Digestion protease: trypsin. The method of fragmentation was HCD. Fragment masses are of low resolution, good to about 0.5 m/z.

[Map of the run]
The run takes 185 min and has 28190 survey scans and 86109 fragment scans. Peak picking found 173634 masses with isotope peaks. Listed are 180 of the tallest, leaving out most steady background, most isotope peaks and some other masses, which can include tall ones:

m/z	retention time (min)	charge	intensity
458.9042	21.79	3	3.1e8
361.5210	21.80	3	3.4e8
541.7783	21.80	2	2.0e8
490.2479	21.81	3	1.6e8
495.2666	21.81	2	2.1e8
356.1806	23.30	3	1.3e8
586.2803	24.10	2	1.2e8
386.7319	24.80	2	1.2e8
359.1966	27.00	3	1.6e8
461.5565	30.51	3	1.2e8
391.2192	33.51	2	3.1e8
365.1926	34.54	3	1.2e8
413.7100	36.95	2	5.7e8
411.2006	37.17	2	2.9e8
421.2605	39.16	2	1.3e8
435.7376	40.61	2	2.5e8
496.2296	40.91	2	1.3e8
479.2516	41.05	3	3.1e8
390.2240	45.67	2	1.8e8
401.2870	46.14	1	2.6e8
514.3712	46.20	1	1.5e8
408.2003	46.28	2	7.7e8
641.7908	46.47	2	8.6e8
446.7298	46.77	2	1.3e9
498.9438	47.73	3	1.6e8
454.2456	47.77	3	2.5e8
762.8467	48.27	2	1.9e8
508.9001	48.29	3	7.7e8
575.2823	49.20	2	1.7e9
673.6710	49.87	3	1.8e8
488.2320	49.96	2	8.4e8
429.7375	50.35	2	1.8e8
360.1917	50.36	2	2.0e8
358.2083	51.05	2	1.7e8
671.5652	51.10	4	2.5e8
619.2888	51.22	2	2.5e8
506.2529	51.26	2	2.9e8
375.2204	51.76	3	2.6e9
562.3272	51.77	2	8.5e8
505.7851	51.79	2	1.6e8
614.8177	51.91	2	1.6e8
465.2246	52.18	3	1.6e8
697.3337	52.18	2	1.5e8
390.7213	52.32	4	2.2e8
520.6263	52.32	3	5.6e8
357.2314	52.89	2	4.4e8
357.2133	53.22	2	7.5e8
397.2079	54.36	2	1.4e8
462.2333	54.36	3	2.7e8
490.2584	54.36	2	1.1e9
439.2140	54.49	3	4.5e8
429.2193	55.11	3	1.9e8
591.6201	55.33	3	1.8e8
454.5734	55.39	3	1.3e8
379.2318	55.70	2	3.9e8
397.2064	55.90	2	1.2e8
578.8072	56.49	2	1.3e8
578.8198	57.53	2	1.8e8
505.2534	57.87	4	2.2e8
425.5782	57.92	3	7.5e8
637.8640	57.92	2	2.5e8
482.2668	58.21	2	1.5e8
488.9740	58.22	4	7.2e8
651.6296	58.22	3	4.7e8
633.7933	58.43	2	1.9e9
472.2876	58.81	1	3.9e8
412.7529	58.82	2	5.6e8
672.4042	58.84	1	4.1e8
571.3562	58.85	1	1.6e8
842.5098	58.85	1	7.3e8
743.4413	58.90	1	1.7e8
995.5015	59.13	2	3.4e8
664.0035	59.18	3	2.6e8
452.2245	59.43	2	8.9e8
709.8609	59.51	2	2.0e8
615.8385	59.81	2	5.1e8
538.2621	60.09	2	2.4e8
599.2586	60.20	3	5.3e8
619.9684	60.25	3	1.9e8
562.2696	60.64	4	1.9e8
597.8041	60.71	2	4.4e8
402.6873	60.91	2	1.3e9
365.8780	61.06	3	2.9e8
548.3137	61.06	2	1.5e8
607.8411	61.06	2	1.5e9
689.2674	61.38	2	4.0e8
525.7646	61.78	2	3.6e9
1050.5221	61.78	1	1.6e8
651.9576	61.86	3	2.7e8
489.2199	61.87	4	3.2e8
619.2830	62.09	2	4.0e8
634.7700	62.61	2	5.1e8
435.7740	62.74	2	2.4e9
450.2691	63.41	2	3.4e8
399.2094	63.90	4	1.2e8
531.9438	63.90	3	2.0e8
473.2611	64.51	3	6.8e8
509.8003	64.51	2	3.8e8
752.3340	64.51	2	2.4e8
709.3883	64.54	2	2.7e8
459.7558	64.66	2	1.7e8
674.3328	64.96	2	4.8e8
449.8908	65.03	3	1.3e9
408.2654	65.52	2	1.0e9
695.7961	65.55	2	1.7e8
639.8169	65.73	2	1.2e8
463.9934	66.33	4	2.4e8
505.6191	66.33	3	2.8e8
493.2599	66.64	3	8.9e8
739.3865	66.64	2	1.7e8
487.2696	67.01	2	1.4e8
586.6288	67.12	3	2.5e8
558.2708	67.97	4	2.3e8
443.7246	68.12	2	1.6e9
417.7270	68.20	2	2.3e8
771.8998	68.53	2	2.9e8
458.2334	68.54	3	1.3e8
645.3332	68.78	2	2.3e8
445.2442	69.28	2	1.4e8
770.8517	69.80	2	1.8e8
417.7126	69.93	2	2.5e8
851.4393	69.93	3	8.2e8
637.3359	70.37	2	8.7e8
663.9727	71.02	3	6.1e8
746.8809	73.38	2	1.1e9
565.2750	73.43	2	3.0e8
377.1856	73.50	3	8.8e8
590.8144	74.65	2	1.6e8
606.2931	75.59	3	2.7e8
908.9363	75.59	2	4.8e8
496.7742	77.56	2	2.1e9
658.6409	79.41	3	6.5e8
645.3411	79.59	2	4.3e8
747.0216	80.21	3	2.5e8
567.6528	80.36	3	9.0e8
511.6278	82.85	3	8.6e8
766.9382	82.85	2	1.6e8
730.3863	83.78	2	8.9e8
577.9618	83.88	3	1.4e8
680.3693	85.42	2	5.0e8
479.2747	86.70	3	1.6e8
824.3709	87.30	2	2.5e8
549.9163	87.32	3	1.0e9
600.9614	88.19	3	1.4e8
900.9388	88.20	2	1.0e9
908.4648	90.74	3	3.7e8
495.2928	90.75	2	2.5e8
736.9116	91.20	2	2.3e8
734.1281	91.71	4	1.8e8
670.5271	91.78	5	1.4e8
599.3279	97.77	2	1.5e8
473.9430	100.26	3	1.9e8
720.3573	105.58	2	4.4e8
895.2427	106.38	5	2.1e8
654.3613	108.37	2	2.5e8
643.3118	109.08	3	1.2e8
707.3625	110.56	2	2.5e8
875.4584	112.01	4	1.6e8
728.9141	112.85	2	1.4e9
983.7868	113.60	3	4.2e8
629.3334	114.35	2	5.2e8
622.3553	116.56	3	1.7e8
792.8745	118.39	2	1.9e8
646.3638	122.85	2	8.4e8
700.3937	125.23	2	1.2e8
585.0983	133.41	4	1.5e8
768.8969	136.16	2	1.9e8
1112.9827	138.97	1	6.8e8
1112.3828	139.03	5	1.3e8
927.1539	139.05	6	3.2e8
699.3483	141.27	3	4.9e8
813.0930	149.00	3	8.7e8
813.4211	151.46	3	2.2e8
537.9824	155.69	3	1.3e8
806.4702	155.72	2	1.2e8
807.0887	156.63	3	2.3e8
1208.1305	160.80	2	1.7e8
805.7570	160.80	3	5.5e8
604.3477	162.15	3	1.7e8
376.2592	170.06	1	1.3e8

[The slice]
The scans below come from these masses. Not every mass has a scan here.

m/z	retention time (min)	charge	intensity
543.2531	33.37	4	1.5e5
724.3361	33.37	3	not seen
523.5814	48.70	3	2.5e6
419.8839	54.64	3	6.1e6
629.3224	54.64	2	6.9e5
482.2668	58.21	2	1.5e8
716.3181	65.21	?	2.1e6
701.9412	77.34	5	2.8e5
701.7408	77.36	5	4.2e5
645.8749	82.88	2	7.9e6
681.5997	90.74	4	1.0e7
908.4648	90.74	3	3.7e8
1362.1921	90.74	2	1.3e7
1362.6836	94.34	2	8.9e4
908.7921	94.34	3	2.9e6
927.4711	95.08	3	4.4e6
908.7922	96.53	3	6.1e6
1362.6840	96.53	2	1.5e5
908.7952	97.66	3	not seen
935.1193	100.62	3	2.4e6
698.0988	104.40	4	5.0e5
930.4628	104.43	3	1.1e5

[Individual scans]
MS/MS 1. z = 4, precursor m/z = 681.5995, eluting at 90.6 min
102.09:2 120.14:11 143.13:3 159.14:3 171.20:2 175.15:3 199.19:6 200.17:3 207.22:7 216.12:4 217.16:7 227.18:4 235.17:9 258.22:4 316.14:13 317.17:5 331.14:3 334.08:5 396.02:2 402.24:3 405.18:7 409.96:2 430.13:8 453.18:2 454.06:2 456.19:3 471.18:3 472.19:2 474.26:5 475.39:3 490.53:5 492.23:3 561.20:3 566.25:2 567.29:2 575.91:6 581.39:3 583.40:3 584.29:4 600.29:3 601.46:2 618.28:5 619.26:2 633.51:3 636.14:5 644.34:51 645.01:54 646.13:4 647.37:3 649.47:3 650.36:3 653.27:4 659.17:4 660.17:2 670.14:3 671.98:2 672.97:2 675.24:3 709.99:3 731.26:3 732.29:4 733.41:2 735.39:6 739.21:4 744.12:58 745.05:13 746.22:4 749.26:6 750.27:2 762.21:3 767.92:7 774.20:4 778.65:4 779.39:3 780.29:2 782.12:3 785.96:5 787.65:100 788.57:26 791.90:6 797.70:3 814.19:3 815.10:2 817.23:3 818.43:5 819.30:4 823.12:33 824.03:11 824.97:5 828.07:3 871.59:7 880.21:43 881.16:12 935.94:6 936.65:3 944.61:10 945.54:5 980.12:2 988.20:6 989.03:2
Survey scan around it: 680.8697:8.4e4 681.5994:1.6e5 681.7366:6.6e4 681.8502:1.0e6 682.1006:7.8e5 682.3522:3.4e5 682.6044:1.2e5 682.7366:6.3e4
Ranked matches:
1) FSVASSGLSENASQAPARPLSTNLYR, firm, 99%
Matched peaks:
- 120.14: imm(F)
- 175.15: y1
- 235.17: b2
- 316.14: b3-H2O
- 405.18: b4
- 492.23: b5
- 644.34: y11++
- 744.12: y13++
- 787.65: y14++
- 823.12: y15++
- 880.21: y16++
- 944.61: y17++

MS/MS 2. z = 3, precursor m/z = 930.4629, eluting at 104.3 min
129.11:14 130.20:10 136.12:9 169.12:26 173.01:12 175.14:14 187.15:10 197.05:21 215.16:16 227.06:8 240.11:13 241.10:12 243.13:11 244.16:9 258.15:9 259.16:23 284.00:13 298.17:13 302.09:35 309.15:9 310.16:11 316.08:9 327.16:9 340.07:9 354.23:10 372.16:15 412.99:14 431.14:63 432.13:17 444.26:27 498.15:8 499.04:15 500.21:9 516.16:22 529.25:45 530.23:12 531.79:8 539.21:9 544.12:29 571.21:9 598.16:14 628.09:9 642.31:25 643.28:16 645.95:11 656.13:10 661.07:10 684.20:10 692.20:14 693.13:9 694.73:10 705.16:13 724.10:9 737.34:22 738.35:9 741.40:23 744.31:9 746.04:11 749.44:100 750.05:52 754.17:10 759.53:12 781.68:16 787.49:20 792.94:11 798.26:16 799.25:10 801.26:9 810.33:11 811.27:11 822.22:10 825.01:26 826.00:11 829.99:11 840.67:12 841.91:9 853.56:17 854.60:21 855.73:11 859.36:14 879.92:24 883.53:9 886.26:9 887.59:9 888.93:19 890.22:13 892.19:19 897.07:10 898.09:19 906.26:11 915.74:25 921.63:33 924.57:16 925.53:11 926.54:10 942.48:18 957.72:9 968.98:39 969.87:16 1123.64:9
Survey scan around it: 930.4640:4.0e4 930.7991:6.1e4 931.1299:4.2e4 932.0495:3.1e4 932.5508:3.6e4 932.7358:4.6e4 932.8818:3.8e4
Ranked matches:
1) DGEELPVIC[Carbamidomethyl]QSSSGHMHALVLPGVTR, firm, 99%
Matched peaks:
- 173.01: b2
- 175.14: y1
- 258.15: y2-H2O
- 284.00: b3-H2O
- 302.09: b3
- 431.14: b4
- 529.25: y5
- 530.23: y5 isotope
- 544.12: b5
- 642.31: y6
- 741.40: y7
- 749.44: y21+++
- 825.01: y16++
- 888.93: y17++
- 925.53: y9
- 968.98: y18++
- 1123.64: y21++

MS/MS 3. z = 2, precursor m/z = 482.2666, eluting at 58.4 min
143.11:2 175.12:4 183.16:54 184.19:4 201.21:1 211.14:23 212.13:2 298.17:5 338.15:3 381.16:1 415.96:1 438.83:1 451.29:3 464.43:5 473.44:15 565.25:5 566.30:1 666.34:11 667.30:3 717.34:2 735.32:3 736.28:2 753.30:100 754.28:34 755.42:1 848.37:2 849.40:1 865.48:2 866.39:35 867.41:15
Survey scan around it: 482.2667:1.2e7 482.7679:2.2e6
Ranked matches:
1) PLSTNLYR, tentative, 50%
2) PISTNLYR, tentative, 50%
The sequence fits with Ile and with Leu.
Matched peaks, taking the likeliest candidate:
- 175.12: y1
- 183.16: a2
- 211.14: b2
- 298.17: b3
- 338.15: y2
- 381.16: b4-H2O
- 451.29: y3
- 473.44: precursor-H2O++
- 565.25: y4
- 566.30: y4 isotope
- 666.34: y5
- 667.30: y5 isotope
- 735.32: y6-H2O
- 753.30: y6
- 754.28: y6 isotope
- 866.39: y7
- 867.41: y7 isotope

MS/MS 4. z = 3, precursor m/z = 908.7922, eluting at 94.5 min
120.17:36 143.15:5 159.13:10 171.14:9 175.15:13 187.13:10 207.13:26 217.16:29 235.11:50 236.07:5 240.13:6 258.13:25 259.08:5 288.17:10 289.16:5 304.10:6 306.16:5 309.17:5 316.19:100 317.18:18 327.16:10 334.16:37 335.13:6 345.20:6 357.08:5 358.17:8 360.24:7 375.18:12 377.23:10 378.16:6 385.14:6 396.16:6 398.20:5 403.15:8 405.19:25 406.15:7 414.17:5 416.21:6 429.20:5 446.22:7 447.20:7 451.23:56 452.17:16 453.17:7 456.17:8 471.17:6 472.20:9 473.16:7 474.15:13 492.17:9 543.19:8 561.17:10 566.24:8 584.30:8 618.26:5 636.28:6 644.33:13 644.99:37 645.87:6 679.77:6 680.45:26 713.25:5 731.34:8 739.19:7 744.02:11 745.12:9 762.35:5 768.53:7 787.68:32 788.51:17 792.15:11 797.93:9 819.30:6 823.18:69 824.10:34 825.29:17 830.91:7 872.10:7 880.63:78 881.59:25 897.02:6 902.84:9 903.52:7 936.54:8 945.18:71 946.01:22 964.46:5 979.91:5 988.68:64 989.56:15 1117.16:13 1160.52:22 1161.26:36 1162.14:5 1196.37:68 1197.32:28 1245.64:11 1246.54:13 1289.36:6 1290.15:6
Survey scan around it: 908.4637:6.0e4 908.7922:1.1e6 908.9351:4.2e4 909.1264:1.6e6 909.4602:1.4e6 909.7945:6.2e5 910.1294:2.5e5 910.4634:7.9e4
Relative to scan 1, the neutral mass is about 0.99 Da heavier. Recurring here: that scan's b2, b4, b5, y1, y14++, y15++ and y16++.
Ranked matches:
1) FSVASSGLSENASQAPARPLSTN[Deamidated]LYR, good, 90%
Matched peaks:
- 120.17: imm(F)
- 175.15: y1
- 207.13: a2
- 217.16: b2-H2O
- 235.11: b2
- 306.16: a3
- 316.19: b3-H2O
- 334.16: b3
- 375.18: b8++
- 377.23: a4
- 405.19: b4
- 406.15: b4 isotope
- 451.23: y3
- 452.17: y3 isotope
- 474.15: b5-H2O
- 492.17: b5
- 561.17: b6-H2O or y9++
- 566.24: y4
- 618.26: b7-H2O
- 636.28: b7
- 644.99: y11++
- 680.45: y12++
- 731.34: b8-H2O
- 787.68: y14++
- 797.93: y23+++
- 823.18: y15++
- 880.63: y16++
- 902.84: precursor-H2O+++
- 945.18: y17++
- 964.46: y8
- 988.68: y18++
- 1117.16: y21++
- 1160.52: y22++
- 1196.37: y23++
- 1245.64: y24++
- 1289.36: y25++

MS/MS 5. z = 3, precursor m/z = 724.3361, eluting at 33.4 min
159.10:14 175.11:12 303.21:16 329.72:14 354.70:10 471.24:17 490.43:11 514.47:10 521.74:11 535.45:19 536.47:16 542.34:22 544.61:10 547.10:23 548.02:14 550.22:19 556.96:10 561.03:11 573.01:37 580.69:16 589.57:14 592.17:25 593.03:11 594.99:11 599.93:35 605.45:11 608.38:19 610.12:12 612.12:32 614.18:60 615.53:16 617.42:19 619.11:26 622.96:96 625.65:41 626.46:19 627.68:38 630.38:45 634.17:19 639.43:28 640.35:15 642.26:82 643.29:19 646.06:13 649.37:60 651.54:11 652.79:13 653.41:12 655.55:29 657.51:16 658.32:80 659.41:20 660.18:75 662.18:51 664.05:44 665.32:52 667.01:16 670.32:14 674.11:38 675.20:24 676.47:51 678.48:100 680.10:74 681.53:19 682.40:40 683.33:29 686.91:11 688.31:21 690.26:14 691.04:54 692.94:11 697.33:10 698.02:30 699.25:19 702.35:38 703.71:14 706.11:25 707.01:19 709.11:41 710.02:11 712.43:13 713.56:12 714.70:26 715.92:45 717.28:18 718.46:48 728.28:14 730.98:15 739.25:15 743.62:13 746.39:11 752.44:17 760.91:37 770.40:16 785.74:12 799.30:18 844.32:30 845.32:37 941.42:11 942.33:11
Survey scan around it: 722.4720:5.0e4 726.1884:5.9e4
Ranked matches:
1) RGHTASESDEQQWPEEKR with an M+1 precursor, firm, 99%
Matched peaks:
- 159.10: imm(W)
- 175.11: y1
- 303.21: y2
- 471.24: b9++
- 599.93: b11++
- 615.53: y9++
- 658.32: y5
- 659.41: y5 isotope
- 664.05: b12++
- 739.25: b7
- 844.32: y6
- 941.42: b9

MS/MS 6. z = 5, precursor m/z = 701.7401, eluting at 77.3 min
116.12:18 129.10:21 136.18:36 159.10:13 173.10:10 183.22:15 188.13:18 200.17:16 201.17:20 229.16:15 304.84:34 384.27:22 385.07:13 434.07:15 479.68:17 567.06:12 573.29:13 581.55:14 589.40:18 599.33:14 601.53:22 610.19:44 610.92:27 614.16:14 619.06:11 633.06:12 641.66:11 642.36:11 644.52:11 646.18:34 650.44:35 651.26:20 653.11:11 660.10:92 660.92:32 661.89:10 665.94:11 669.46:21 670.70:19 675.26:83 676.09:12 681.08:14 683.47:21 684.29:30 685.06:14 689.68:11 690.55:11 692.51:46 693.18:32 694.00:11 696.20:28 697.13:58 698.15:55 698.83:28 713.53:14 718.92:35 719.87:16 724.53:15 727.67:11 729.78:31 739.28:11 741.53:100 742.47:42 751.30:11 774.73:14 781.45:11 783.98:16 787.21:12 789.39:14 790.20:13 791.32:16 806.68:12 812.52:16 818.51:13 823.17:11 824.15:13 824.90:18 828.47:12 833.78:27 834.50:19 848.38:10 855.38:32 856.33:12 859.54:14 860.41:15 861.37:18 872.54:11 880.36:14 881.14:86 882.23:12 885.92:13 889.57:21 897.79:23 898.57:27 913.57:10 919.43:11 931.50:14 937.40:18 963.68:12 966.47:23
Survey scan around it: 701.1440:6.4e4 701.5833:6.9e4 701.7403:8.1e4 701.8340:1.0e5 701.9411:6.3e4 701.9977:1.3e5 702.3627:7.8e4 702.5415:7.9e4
Ranked matches:
1) RLRPEDSFMSVYPMQTEHHQTPLDYNRR with an M+1 precursor, fair, 70%
Matched peaks:
- 129.10: a1
- 136.18: imm(Y)
- 304.84: y4++
- 610.19: b10++
- 650.44: y10++
- 660.10: b11++
- 675.26: y16+++
- 718.92: y11++
- 741.53: b12++
- 855.38: b14++
- 919.43: b15++
- 963.68: y15++

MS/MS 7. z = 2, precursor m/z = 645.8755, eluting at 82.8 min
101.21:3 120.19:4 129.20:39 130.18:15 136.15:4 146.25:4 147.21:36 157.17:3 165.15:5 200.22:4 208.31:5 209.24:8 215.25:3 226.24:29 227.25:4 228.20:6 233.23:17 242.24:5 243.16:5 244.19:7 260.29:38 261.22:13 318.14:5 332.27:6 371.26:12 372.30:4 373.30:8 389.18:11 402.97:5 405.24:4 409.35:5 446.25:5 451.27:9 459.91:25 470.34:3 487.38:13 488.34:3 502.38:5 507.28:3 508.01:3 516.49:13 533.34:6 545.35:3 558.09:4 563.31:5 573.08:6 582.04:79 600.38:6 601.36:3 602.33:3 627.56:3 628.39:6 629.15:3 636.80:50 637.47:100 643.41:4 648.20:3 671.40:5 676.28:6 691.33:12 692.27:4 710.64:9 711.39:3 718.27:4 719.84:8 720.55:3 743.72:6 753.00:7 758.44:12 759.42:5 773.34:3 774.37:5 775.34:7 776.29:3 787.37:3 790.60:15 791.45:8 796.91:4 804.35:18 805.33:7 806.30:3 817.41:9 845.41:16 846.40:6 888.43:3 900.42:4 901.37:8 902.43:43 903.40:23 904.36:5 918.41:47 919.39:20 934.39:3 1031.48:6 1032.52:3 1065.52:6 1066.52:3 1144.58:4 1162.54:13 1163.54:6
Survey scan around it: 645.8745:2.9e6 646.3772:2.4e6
Ranked matches:
1) KPYGSSAINILK, firm, 99%
Matched peaks:
- 101.21: a1
- 129.20: y1-H2O
- 136.15: imm(Y)
- 147.21: y1
- 209.24: b2-NH3
- 226.24: b2
- 242.24: y2-H2O
- 260.29: y2
- 371.26: b3-H2O
- 373.30: y3
- 389.18: b3
- 446.25: b4
- 459.91: b9++
- 470.34: y4-NH3
- 487.38: y4
- 488.34: y4 isotope
- 582.04: y11++
- 600.38: y5
- 601.36: y5 isotope
- 602.33: b6-H2O
- 636.80: precursor-H2O++
- 671.40: y6
- 691.33: b7
- 692.27: b7 isotope
- 758.44: y7
- 759.42: y7 isotope
- 787.37: b8-NH3
- 804.35: b8
- 805.33: b8 isotope
- 845.41: y8
- 846.40: y8 isotope
- 900.42: b9-H2O
- 901.37: b9-NH3
- 902.43: y9
- 903.40: y9 isotope
- 918.41: b9
- 919.39: b9 isotope
- 1031.48: b10
- 1032.52: b10 isotope
- 1065.52: y10
- 1066.52: y10 isotope
- 1162.54: y11
- 1163.54: y11 isotope

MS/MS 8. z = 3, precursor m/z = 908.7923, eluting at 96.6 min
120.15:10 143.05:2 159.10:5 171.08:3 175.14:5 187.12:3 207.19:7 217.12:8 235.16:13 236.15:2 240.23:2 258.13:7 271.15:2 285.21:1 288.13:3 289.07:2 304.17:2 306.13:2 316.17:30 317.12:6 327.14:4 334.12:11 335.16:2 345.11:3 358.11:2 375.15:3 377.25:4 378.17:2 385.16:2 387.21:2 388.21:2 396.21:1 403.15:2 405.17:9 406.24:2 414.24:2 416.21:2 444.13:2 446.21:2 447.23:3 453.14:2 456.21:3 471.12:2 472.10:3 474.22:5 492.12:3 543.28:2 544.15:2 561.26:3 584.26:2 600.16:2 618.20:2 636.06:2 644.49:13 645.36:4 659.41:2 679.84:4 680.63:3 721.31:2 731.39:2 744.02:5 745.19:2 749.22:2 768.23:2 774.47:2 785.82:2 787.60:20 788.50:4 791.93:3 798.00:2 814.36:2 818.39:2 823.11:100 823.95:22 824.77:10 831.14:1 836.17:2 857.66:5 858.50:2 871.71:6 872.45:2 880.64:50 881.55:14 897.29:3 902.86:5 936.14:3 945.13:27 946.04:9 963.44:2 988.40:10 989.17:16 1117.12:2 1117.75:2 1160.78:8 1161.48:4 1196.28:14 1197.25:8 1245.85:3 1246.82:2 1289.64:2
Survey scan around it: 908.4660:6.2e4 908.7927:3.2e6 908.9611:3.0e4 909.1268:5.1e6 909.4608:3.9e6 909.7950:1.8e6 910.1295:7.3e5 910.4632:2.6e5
The same precursor as scan 4, but 2 min later. A modification may sit on another residue here, which would move the fragments between the two sites. The peaks in common include scan 4's y15++, y16++, y17++, y18++, y21++, y22++, y23++ and y24++.
Ranked matches:
1) FSVASSGLSEN[Deamidated]ASQAPARPLSTNLYR, good, 90%
Matched peaks:
- 120.15: imm(F)
- 175.14: y1
- 235.16: b2
- 316.17: b3-H2O
- 334.12: b3
- 387.21: b4-H2O
- 405.17: b4
- 406.24: b4 isotope
- 474.22: b5-H2O
- 492.12: b5
- 561.26: b6-H2O
- 644.49: y11++
- 731.39: b8-H2O
- 744.02: y13++
- 787.60: y14++
- 823.11: y15++
- 880.64: y16++
- 945.13: y17++
- 963.44: y8
- 988.40: y18++
- 1117.12: y21++
- 1160.78: y22++
- 1196.28: y23++
- 1245.85: y24++

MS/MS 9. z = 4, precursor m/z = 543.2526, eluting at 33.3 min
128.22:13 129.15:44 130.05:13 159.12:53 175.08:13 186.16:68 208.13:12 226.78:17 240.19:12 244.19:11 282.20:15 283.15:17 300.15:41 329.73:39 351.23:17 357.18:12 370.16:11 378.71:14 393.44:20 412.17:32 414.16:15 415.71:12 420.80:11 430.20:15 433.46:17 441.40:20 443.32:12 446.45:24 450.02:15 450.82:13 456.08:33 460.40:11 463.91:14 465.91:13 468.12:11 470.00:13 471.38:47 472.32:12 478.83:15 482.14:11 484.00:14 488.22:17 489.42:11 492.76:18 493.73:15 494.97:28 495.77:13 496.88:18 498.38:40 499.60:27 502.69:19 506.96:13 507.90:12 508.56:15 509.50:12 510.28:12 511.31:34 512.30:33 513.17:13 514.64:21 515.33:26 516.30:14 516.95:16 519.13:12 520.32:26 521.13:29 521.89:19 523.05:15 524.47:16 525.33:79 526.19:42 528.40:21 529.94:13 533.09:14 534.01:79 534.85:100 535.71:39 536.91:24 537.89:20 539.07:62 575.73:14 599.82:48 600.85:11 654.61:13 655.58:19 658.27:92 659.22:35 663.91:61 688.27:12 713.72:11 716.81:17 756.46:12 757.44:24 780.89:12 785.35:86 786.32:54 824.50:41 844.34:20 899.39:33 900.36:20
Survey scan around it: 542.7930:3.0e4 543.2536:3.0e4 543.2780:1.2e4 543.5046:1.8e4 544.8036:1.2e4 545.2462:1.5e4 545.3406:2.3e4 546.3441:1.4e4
Ranked matches:
1) RGHTASESDEQQWPEEKR, firm, 99%
Matched peaks:
- 129.15: a1
- 159.12: imm(W)
- 175.08: y1
- 186.16: a2
- 226.78: b4++
- 329.73: y5++
- 351.23: b3
- 471.38: b9++
- 539.07: precursor-H2O++++
- 599.82: b11++
- 658.27: y5
- 659.22: y5 isotope
- 663.91: b12++
- 780.89: y12++
- 824.50: y13++
- 844.34: y6

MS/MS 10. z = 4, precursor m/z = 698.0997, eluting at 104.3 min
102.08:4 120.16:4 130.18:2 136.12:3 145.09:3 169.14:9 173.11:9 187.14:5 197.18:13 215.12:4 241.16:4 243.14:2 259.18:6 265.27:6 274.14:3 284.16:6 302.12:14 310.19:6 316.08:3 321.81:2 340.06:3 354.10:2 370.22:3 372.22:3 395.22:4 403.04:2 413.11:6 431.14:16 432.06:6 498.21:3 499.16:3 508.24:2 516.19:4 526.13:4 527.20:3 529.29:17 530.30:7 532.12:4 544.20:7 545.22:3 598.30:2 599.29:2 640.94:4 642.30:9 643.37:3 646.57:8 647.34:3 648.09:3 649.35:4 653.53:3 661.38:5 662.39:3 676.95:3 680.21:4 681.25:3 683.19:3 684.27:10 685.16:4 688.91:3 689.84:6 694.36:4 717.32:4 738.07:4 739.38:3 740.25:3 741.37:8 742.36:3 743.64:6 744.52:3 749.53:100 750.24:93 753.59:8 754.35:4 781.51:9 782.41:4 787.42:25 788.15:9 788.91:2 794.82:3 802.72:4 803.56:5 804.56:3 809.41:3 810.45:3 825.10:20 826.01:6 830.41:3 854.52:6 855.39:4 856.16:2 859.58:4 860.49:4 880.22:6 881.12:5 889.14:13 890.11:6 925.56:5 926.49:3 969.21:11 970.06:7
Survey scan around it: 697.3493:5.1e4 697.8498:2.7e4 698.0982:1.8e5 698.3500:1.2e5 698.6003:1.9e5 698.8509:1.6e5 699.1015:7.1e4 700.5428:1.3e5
The same neutral mass as scan 2, in a different charge state and at about the same time. The peaks in common include that scan's y5, y6, y7, y9, y16++, y17++, y18++ and y21+++.
Ranked matches:
1) DGEELPVIC[Carbamidomethyl]QSSSGHMHALVLPGVTR, firm, 99%
Matched peaks:
- 145.09: a2
- 173.11: b2
- 302.12: b3
- 413.11: b4-H2O
- 431.14: b4
- 432.06: b4 isotope
- 529.29: y5
- 530.30: y5 isotope
- 544.20: b5
- 545.22: b5 isotope
- 642.30: y6
- 643.37: y6 isotope
- 741.37: y7
- 742.36: y7 isotope
- 749.53: y21+++
- 781.51: y15++
- 825.10: y16++
- 854.52: y8
- 889.14: y17++
- 925.56: y9
- 926.49: y9 isotope
- 969.21: y18++

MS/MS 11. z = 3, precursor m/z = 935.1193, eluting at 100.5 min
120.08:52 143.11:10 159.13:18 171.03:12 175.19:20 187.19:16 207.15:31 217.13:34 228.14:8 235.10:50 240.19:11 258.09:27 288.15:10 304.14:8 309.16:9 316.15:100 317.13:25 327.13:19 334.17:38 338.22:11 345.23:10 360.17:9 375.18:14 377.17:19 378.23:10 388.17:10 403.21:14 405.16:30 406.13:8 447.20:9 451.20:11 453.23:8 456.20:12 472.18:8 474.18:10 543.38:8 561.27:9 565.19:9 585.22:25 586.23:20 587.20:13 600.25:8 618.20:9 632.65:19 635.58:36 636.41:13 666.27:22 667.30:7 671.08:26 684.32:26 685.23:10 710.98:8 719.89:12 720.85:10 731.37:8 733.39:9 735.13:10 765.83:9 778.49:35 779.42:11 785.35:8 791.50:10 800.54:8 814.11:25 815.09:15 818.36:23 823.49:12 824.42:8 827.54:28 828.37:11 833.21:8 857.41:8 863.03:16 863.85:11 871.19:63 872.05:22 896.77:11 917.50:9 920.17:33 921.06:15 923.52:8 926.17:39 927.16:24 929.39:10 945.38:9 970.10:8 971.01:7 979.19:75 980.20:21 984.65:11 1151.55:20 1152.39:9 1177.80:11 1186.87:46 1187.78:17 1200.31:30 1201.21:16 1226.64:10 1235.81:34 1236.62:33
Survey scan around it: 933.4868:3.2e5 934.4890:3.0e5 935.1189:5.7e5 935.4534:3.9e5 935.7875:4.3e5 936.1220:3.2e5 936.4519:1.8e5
Against scan 1, the neutral mass is about 79.97 Da heavier. The peaks in common include that scan's b2, b4 and y1. Moved by the same mass, divided by the ion's charge: that scan's y14++ to 827.54, y15++ to 863.03, y16++ to 920.17, y17++ to 984.65.
Ranked matches:
1) FSVASSGLSENASQAPARPLS[Phospho]TNLYR, good, 95%
Matched peaks:
- 120.08: imm(F)
- 175.19: y1
- 207.15: a2
- 217.13: b2-H2O
- 235.10: b2
- 316.15: b3-H2O
- 334.17: b3
- 338.22: y2
- 405.16: b4
- 406.13: b4 isotope
- 451.20: y3
- 561.27: b6-H2O
- 565.19: y4
- 600.25: y9++
- 618.20: b7-H2O
- 635.58: y11-H3PO4++ or y10++
- 666.27: y5
- 667.30: y5 isotope
- 731.37: b8-H2O
- 778.49: y14-H3PO4++
- 814.11: y15-H3PO4++
- 827.54: y14++
- 833.21: y6
- 863.03: y15++
- 871.19: y16-H3PO4++
- 920.17: y16++
- 979.19: y18-H3PO4++
- 984.65: y17++
- 1186.87: y23-H3PO4++
- 1200.31: y22++
- 1235.81: y23++

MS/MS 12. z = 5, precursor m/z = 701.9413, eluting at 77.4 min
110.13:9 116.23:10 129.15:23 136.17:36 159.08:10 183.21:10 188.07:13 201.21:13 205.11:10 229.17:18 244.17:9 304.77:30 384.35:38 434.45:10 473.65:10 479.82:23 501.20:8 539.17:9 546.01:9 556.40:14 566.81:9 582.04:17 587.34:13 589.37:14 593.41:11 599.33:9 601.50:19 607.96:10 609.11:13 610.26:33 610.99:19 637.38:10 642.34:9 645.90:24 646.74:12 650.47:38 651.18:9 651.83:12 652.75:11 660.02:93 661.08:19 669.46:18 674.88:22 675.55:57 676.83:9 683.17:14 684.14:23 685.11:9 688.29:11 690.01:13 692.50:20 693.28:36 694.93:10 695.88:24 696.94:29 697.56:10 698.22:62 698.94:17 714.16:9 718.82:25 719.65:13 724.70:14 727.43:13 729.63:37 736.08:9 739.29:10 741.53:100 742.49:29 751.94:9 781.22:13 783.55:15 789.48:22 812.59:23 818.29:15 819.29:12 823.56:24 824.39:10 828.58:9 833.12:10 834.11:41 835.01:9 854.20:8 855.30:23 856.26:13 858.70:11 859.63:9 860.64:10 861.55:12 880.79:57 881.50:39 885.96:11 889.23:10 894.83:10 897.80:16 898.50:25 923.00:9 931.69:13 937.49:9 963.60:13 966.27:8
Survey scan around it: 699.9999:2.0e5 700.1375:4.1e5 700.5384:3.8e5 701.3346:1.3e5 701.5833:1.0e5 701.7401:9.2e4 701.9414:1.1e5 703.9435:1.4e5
Ranked matches:
1) RLRPEDSFMSVYPMQTEHHQTPLDYNRR with an M+2 precursor, firm, 99%
Matched peaks:
- 110.13: imm(H)
- 129.15: a1
- 136.17: imm(Y)
- 304.77: y4++
- 384.35: b6++
- 610.26: b10++
- 650.47: y10++
- 660.02: b11++
- 698.22: precursor-H2O^5
- 729.63: y17+++
- 741.53: b12++
- 834.11: y13++
- 963.60: y15++

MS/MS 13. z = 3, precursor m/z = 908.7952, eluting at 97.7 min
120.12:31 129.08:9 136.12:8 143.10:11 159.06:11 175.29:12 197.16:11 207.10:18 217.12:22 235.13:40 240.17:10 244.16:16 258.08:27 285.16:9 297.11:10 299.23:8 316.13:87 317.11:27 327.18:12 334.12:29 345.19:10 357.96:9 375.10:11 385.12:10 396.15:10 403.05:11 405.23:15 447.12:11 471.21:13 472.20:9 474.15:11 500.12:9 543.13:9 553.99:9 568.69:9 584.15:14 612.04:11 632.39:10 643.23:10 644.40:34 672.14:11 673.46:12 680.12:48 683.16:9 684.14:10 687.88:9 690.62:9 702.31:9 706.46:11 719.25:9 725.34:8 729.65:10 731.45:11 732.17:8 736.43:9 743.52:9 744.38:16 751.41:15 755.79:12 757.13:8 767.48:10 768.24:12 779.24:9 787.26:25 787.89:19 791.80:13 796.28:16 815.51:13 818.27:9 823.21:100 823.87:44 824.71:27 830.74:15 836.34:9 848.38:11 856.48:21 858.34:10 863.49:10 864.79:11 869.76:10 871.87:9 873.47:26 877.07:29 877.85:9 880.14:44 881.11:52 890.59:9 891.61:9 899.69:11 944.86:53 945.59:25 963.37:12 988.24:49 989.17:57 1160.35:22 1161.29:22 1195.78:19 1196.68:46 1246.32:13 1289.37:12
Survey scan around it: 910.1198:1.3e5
Ranked matches:
1) FSVASSGLSENASQ[Deamidated]APARPLSTNLYR, tentative, 45%
2) FSVASSGLSENASQAPARPLSTNLYR with an M+1 precursor, speculative, 35%
3) FSVASSGLSEN[Deamidated]ASQAPARPLSTNLYR, speculative, 15%
Matched peaks, taking the likeliest candidate:
- 120.12: imm(F)
- 136.12: imm(Y)
- 175.29: y1
- 207.10: a2
- 235.13: b2
- 316.13: b3-H2O
- 334.12: b3
- 405.23: b4
- 644.40: y11++
- 680.12: y12++
- 684.14: b14++
- 719.25: b15++
- 731.45: b8-H2O
- 744.38: y13++
- 787.89: y14++
- 823.21: y15++
- 836.34: b9
- 880.14: y16++
- 944.86: y17++
- 963.37: y8
- 988.24: y18++
- 1289.37: y25++

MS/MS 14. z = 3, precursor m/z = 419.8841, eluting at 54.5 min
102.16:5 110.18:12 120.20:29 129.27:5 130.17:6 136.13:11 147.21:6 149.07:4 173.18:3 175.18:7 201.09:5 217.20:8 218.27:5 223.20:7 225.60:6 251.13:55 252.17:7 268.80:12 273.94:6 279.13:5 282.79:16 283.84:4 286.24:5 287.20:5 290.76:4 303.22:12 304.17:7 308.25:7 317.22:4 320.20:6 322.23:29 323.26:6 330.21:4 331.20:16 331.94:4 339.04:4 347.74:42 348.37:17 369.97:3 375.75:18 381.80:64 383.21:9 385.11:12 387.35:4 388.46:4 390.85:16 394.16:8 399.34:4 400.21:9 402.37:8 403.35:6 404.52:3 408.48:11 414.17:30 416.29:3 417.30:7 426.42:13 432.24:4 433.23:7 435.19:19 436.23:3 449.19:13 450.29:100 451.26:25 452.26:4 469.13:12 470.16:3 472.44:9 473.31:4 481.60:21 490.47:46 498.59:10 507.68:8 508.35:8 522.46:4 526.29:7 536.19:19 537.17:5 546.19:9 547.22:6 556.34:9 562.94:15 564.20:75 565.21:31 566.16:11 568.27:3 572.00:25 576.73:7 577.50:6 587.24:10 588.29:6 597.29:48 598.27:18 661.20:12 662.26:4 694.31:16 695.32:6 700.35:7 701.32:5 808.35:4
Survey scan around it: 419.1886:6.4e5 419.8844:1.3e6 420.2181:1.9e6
Ranked matches:
1) DYREPFFRK, firm, 99%
Matched peaks:
- 120.20: imm(F)
- 136.13: imm(Y)
- 251.13: a2
- 279.13: b2
- 282.79: b4++
- 303.22: y2
- 322.23: b5-H2O++
- 331.20: b5++
- 347.74: y5++
- 381.80: y8+++
- 414.17: precursor-H2O+++
- 432.24: y3-H2O
- 433.23: y3-NH3
- 435.19: b3
- 436.23: b3 isotope
- 450.29: y3
- 451.26: y3 isotope
- 469.13: b7-H2O++
- 490.47: y7++
- 546.19: b4-H2O
- 556.34: b8++
- 562.94: y8-H2O++
- 564.20: b4
- 565.21: b4 isotope
- 572.00: y8++
- 597.29: y4
- 598.27: y4 isotope
- 661.20: b5
- 662.26: b5 isotope
- 694.31: y5
- 695.32: y5 isotope
- 808.35: b6

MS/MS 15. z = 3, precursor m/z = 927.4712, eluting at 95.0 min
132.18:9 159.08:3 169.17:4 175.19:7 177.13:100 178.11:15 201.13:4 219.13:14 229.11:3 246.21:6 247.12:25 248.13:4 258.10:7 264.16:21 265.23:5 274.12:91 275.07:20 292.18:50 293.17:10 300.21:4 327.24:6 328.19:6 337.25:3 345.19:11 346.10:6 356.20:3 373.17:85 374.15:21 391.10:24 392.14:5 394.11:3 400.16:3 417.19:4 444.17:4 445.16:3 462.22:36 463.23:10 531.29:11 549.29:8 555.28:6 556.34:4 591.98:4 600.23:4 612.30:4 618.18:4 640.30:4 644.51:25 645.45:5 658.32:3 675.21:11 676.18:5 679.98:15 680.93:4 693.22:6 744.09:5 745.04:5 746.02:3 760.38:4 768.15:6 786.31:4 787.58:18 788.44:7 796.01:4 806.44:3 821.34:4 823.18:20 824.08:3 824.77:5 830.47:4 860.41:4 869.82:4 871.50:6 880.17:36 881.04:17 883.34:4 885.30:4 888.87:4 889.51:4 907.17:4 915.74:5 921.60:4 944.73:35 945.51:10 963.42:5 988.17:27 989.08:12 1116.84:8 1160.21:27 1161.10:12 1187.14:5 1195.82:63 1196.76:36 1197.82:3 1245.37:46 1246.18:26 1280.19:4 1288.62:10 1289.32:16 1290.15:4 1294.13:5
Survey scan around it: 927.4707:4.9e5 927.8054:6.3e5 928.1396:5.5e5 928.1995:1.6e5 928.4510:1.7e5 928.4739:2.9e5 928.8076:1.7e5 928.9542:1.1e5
Against scan 1, this peptide measures about 57.02 Da heavier. Recurring here: scan 1's y1, y11++, y13++, y14++, y15++, y16++ and y17++. Shifted by that mass: scan 1's b2 to 292.18, b4 to 462.22, b5 to 549.29.
Ranked matches:
1) [Carbamidomethyl]-FSVASSGLSENASQAPARPLSTNLYR, good, 85%
Matched peaks:
- 175.19: y1
- 177.13: a1
- 264.16: a2
- 274.12: b2-H2O
- 292.18: b2
- 373.17: b3-H2O
- 374.15: b3-H2O isotope
- 391.10: b3
- 392.14: b3 isotope
- 444.17: b4-H2O
- 462.22: b4
- 463.23: b4 isotope
- 531.29: b5-H2O
- 549.29: b5
- 644.51: y11++
- 675.21: b7-H2O
- 676.18: b7-H2O isotope
- 679.98: y12++
- 693.22: b7
- 744.09: y13++
- 787.58: y14++
- 806.44: b8
- 823.18: y15++
- 880.17: y16++
- 944.73: y17++
- 963.42: y8
- 988.17: y18++
- 1116.84: y21++
- 1160.21: y22++
- 1195.82: y23++
- 1245.37: y24++
- 1288.62: y25++

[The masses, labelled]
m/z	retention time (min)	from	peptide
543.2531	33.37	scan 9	RGHTASESDEQQWPEEKR
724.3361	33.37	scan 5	RGHTASESDEQQWPEEKR with an M+1 precursor
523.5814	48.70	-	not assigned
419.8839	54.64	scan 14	DYREPFFRK
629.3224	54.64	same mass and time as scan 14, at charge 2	DYREPFFRK
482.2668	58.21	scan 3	PLSTNLYR (I or L uncertain)
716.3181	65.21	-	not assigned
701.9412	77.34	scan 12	RLRPEDSFMSVYPMQTEHHQTPLDYNRR with an M+2 precursor
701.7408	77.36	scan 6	RLRPEDSFMSVYPMQTEHHQTPLDYNRR with an M+1 precursor (uncertain)
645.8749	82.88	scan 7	KPYGSSAINILK
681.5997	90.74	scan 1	FSVASSGLSENASQAPARPLSTNLYR
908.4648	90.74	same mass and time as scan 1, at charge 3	FSVASSGLSENASQAPARPLSTNLYR
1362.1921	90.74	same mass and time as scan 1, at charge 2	FSVASSGLSENASQAPARPLSTNLYR
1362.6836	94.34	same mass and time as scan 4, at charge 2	FSVASSGLSENASQAPARPLSTN[Deamidated]LYR
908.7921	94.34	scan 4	FSVASSGLSENASQAPARPLSTN[Deamidated]LYR
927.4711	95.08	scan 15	[Carbamidomethyl]-FSVASSGLSENASQAPARPLSTNLYR
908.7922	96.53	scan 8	FSVASSGLSEN[Deamidated]ASQAPARPLSTNLYR
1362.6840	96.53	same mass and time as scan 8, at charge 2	FSVASSGLSEN[Deamidated]ASQAPARPLSTNLYR
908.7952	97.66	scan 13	FSVASSGLSENASQ[Deamidated]APARPLSTNLYR (modification uncertain)
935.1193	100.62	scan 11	FSVASSGLSENASQAPARPLS[Phospho]TNLYR
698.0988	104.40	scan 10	DGEELPVIC[Carbamidomethyl]QSSSGHMHALVLPGVTR
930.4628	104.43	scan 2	DGEELPVIC[Carbamidomethyl]QSSSGHMHALVLPGVTR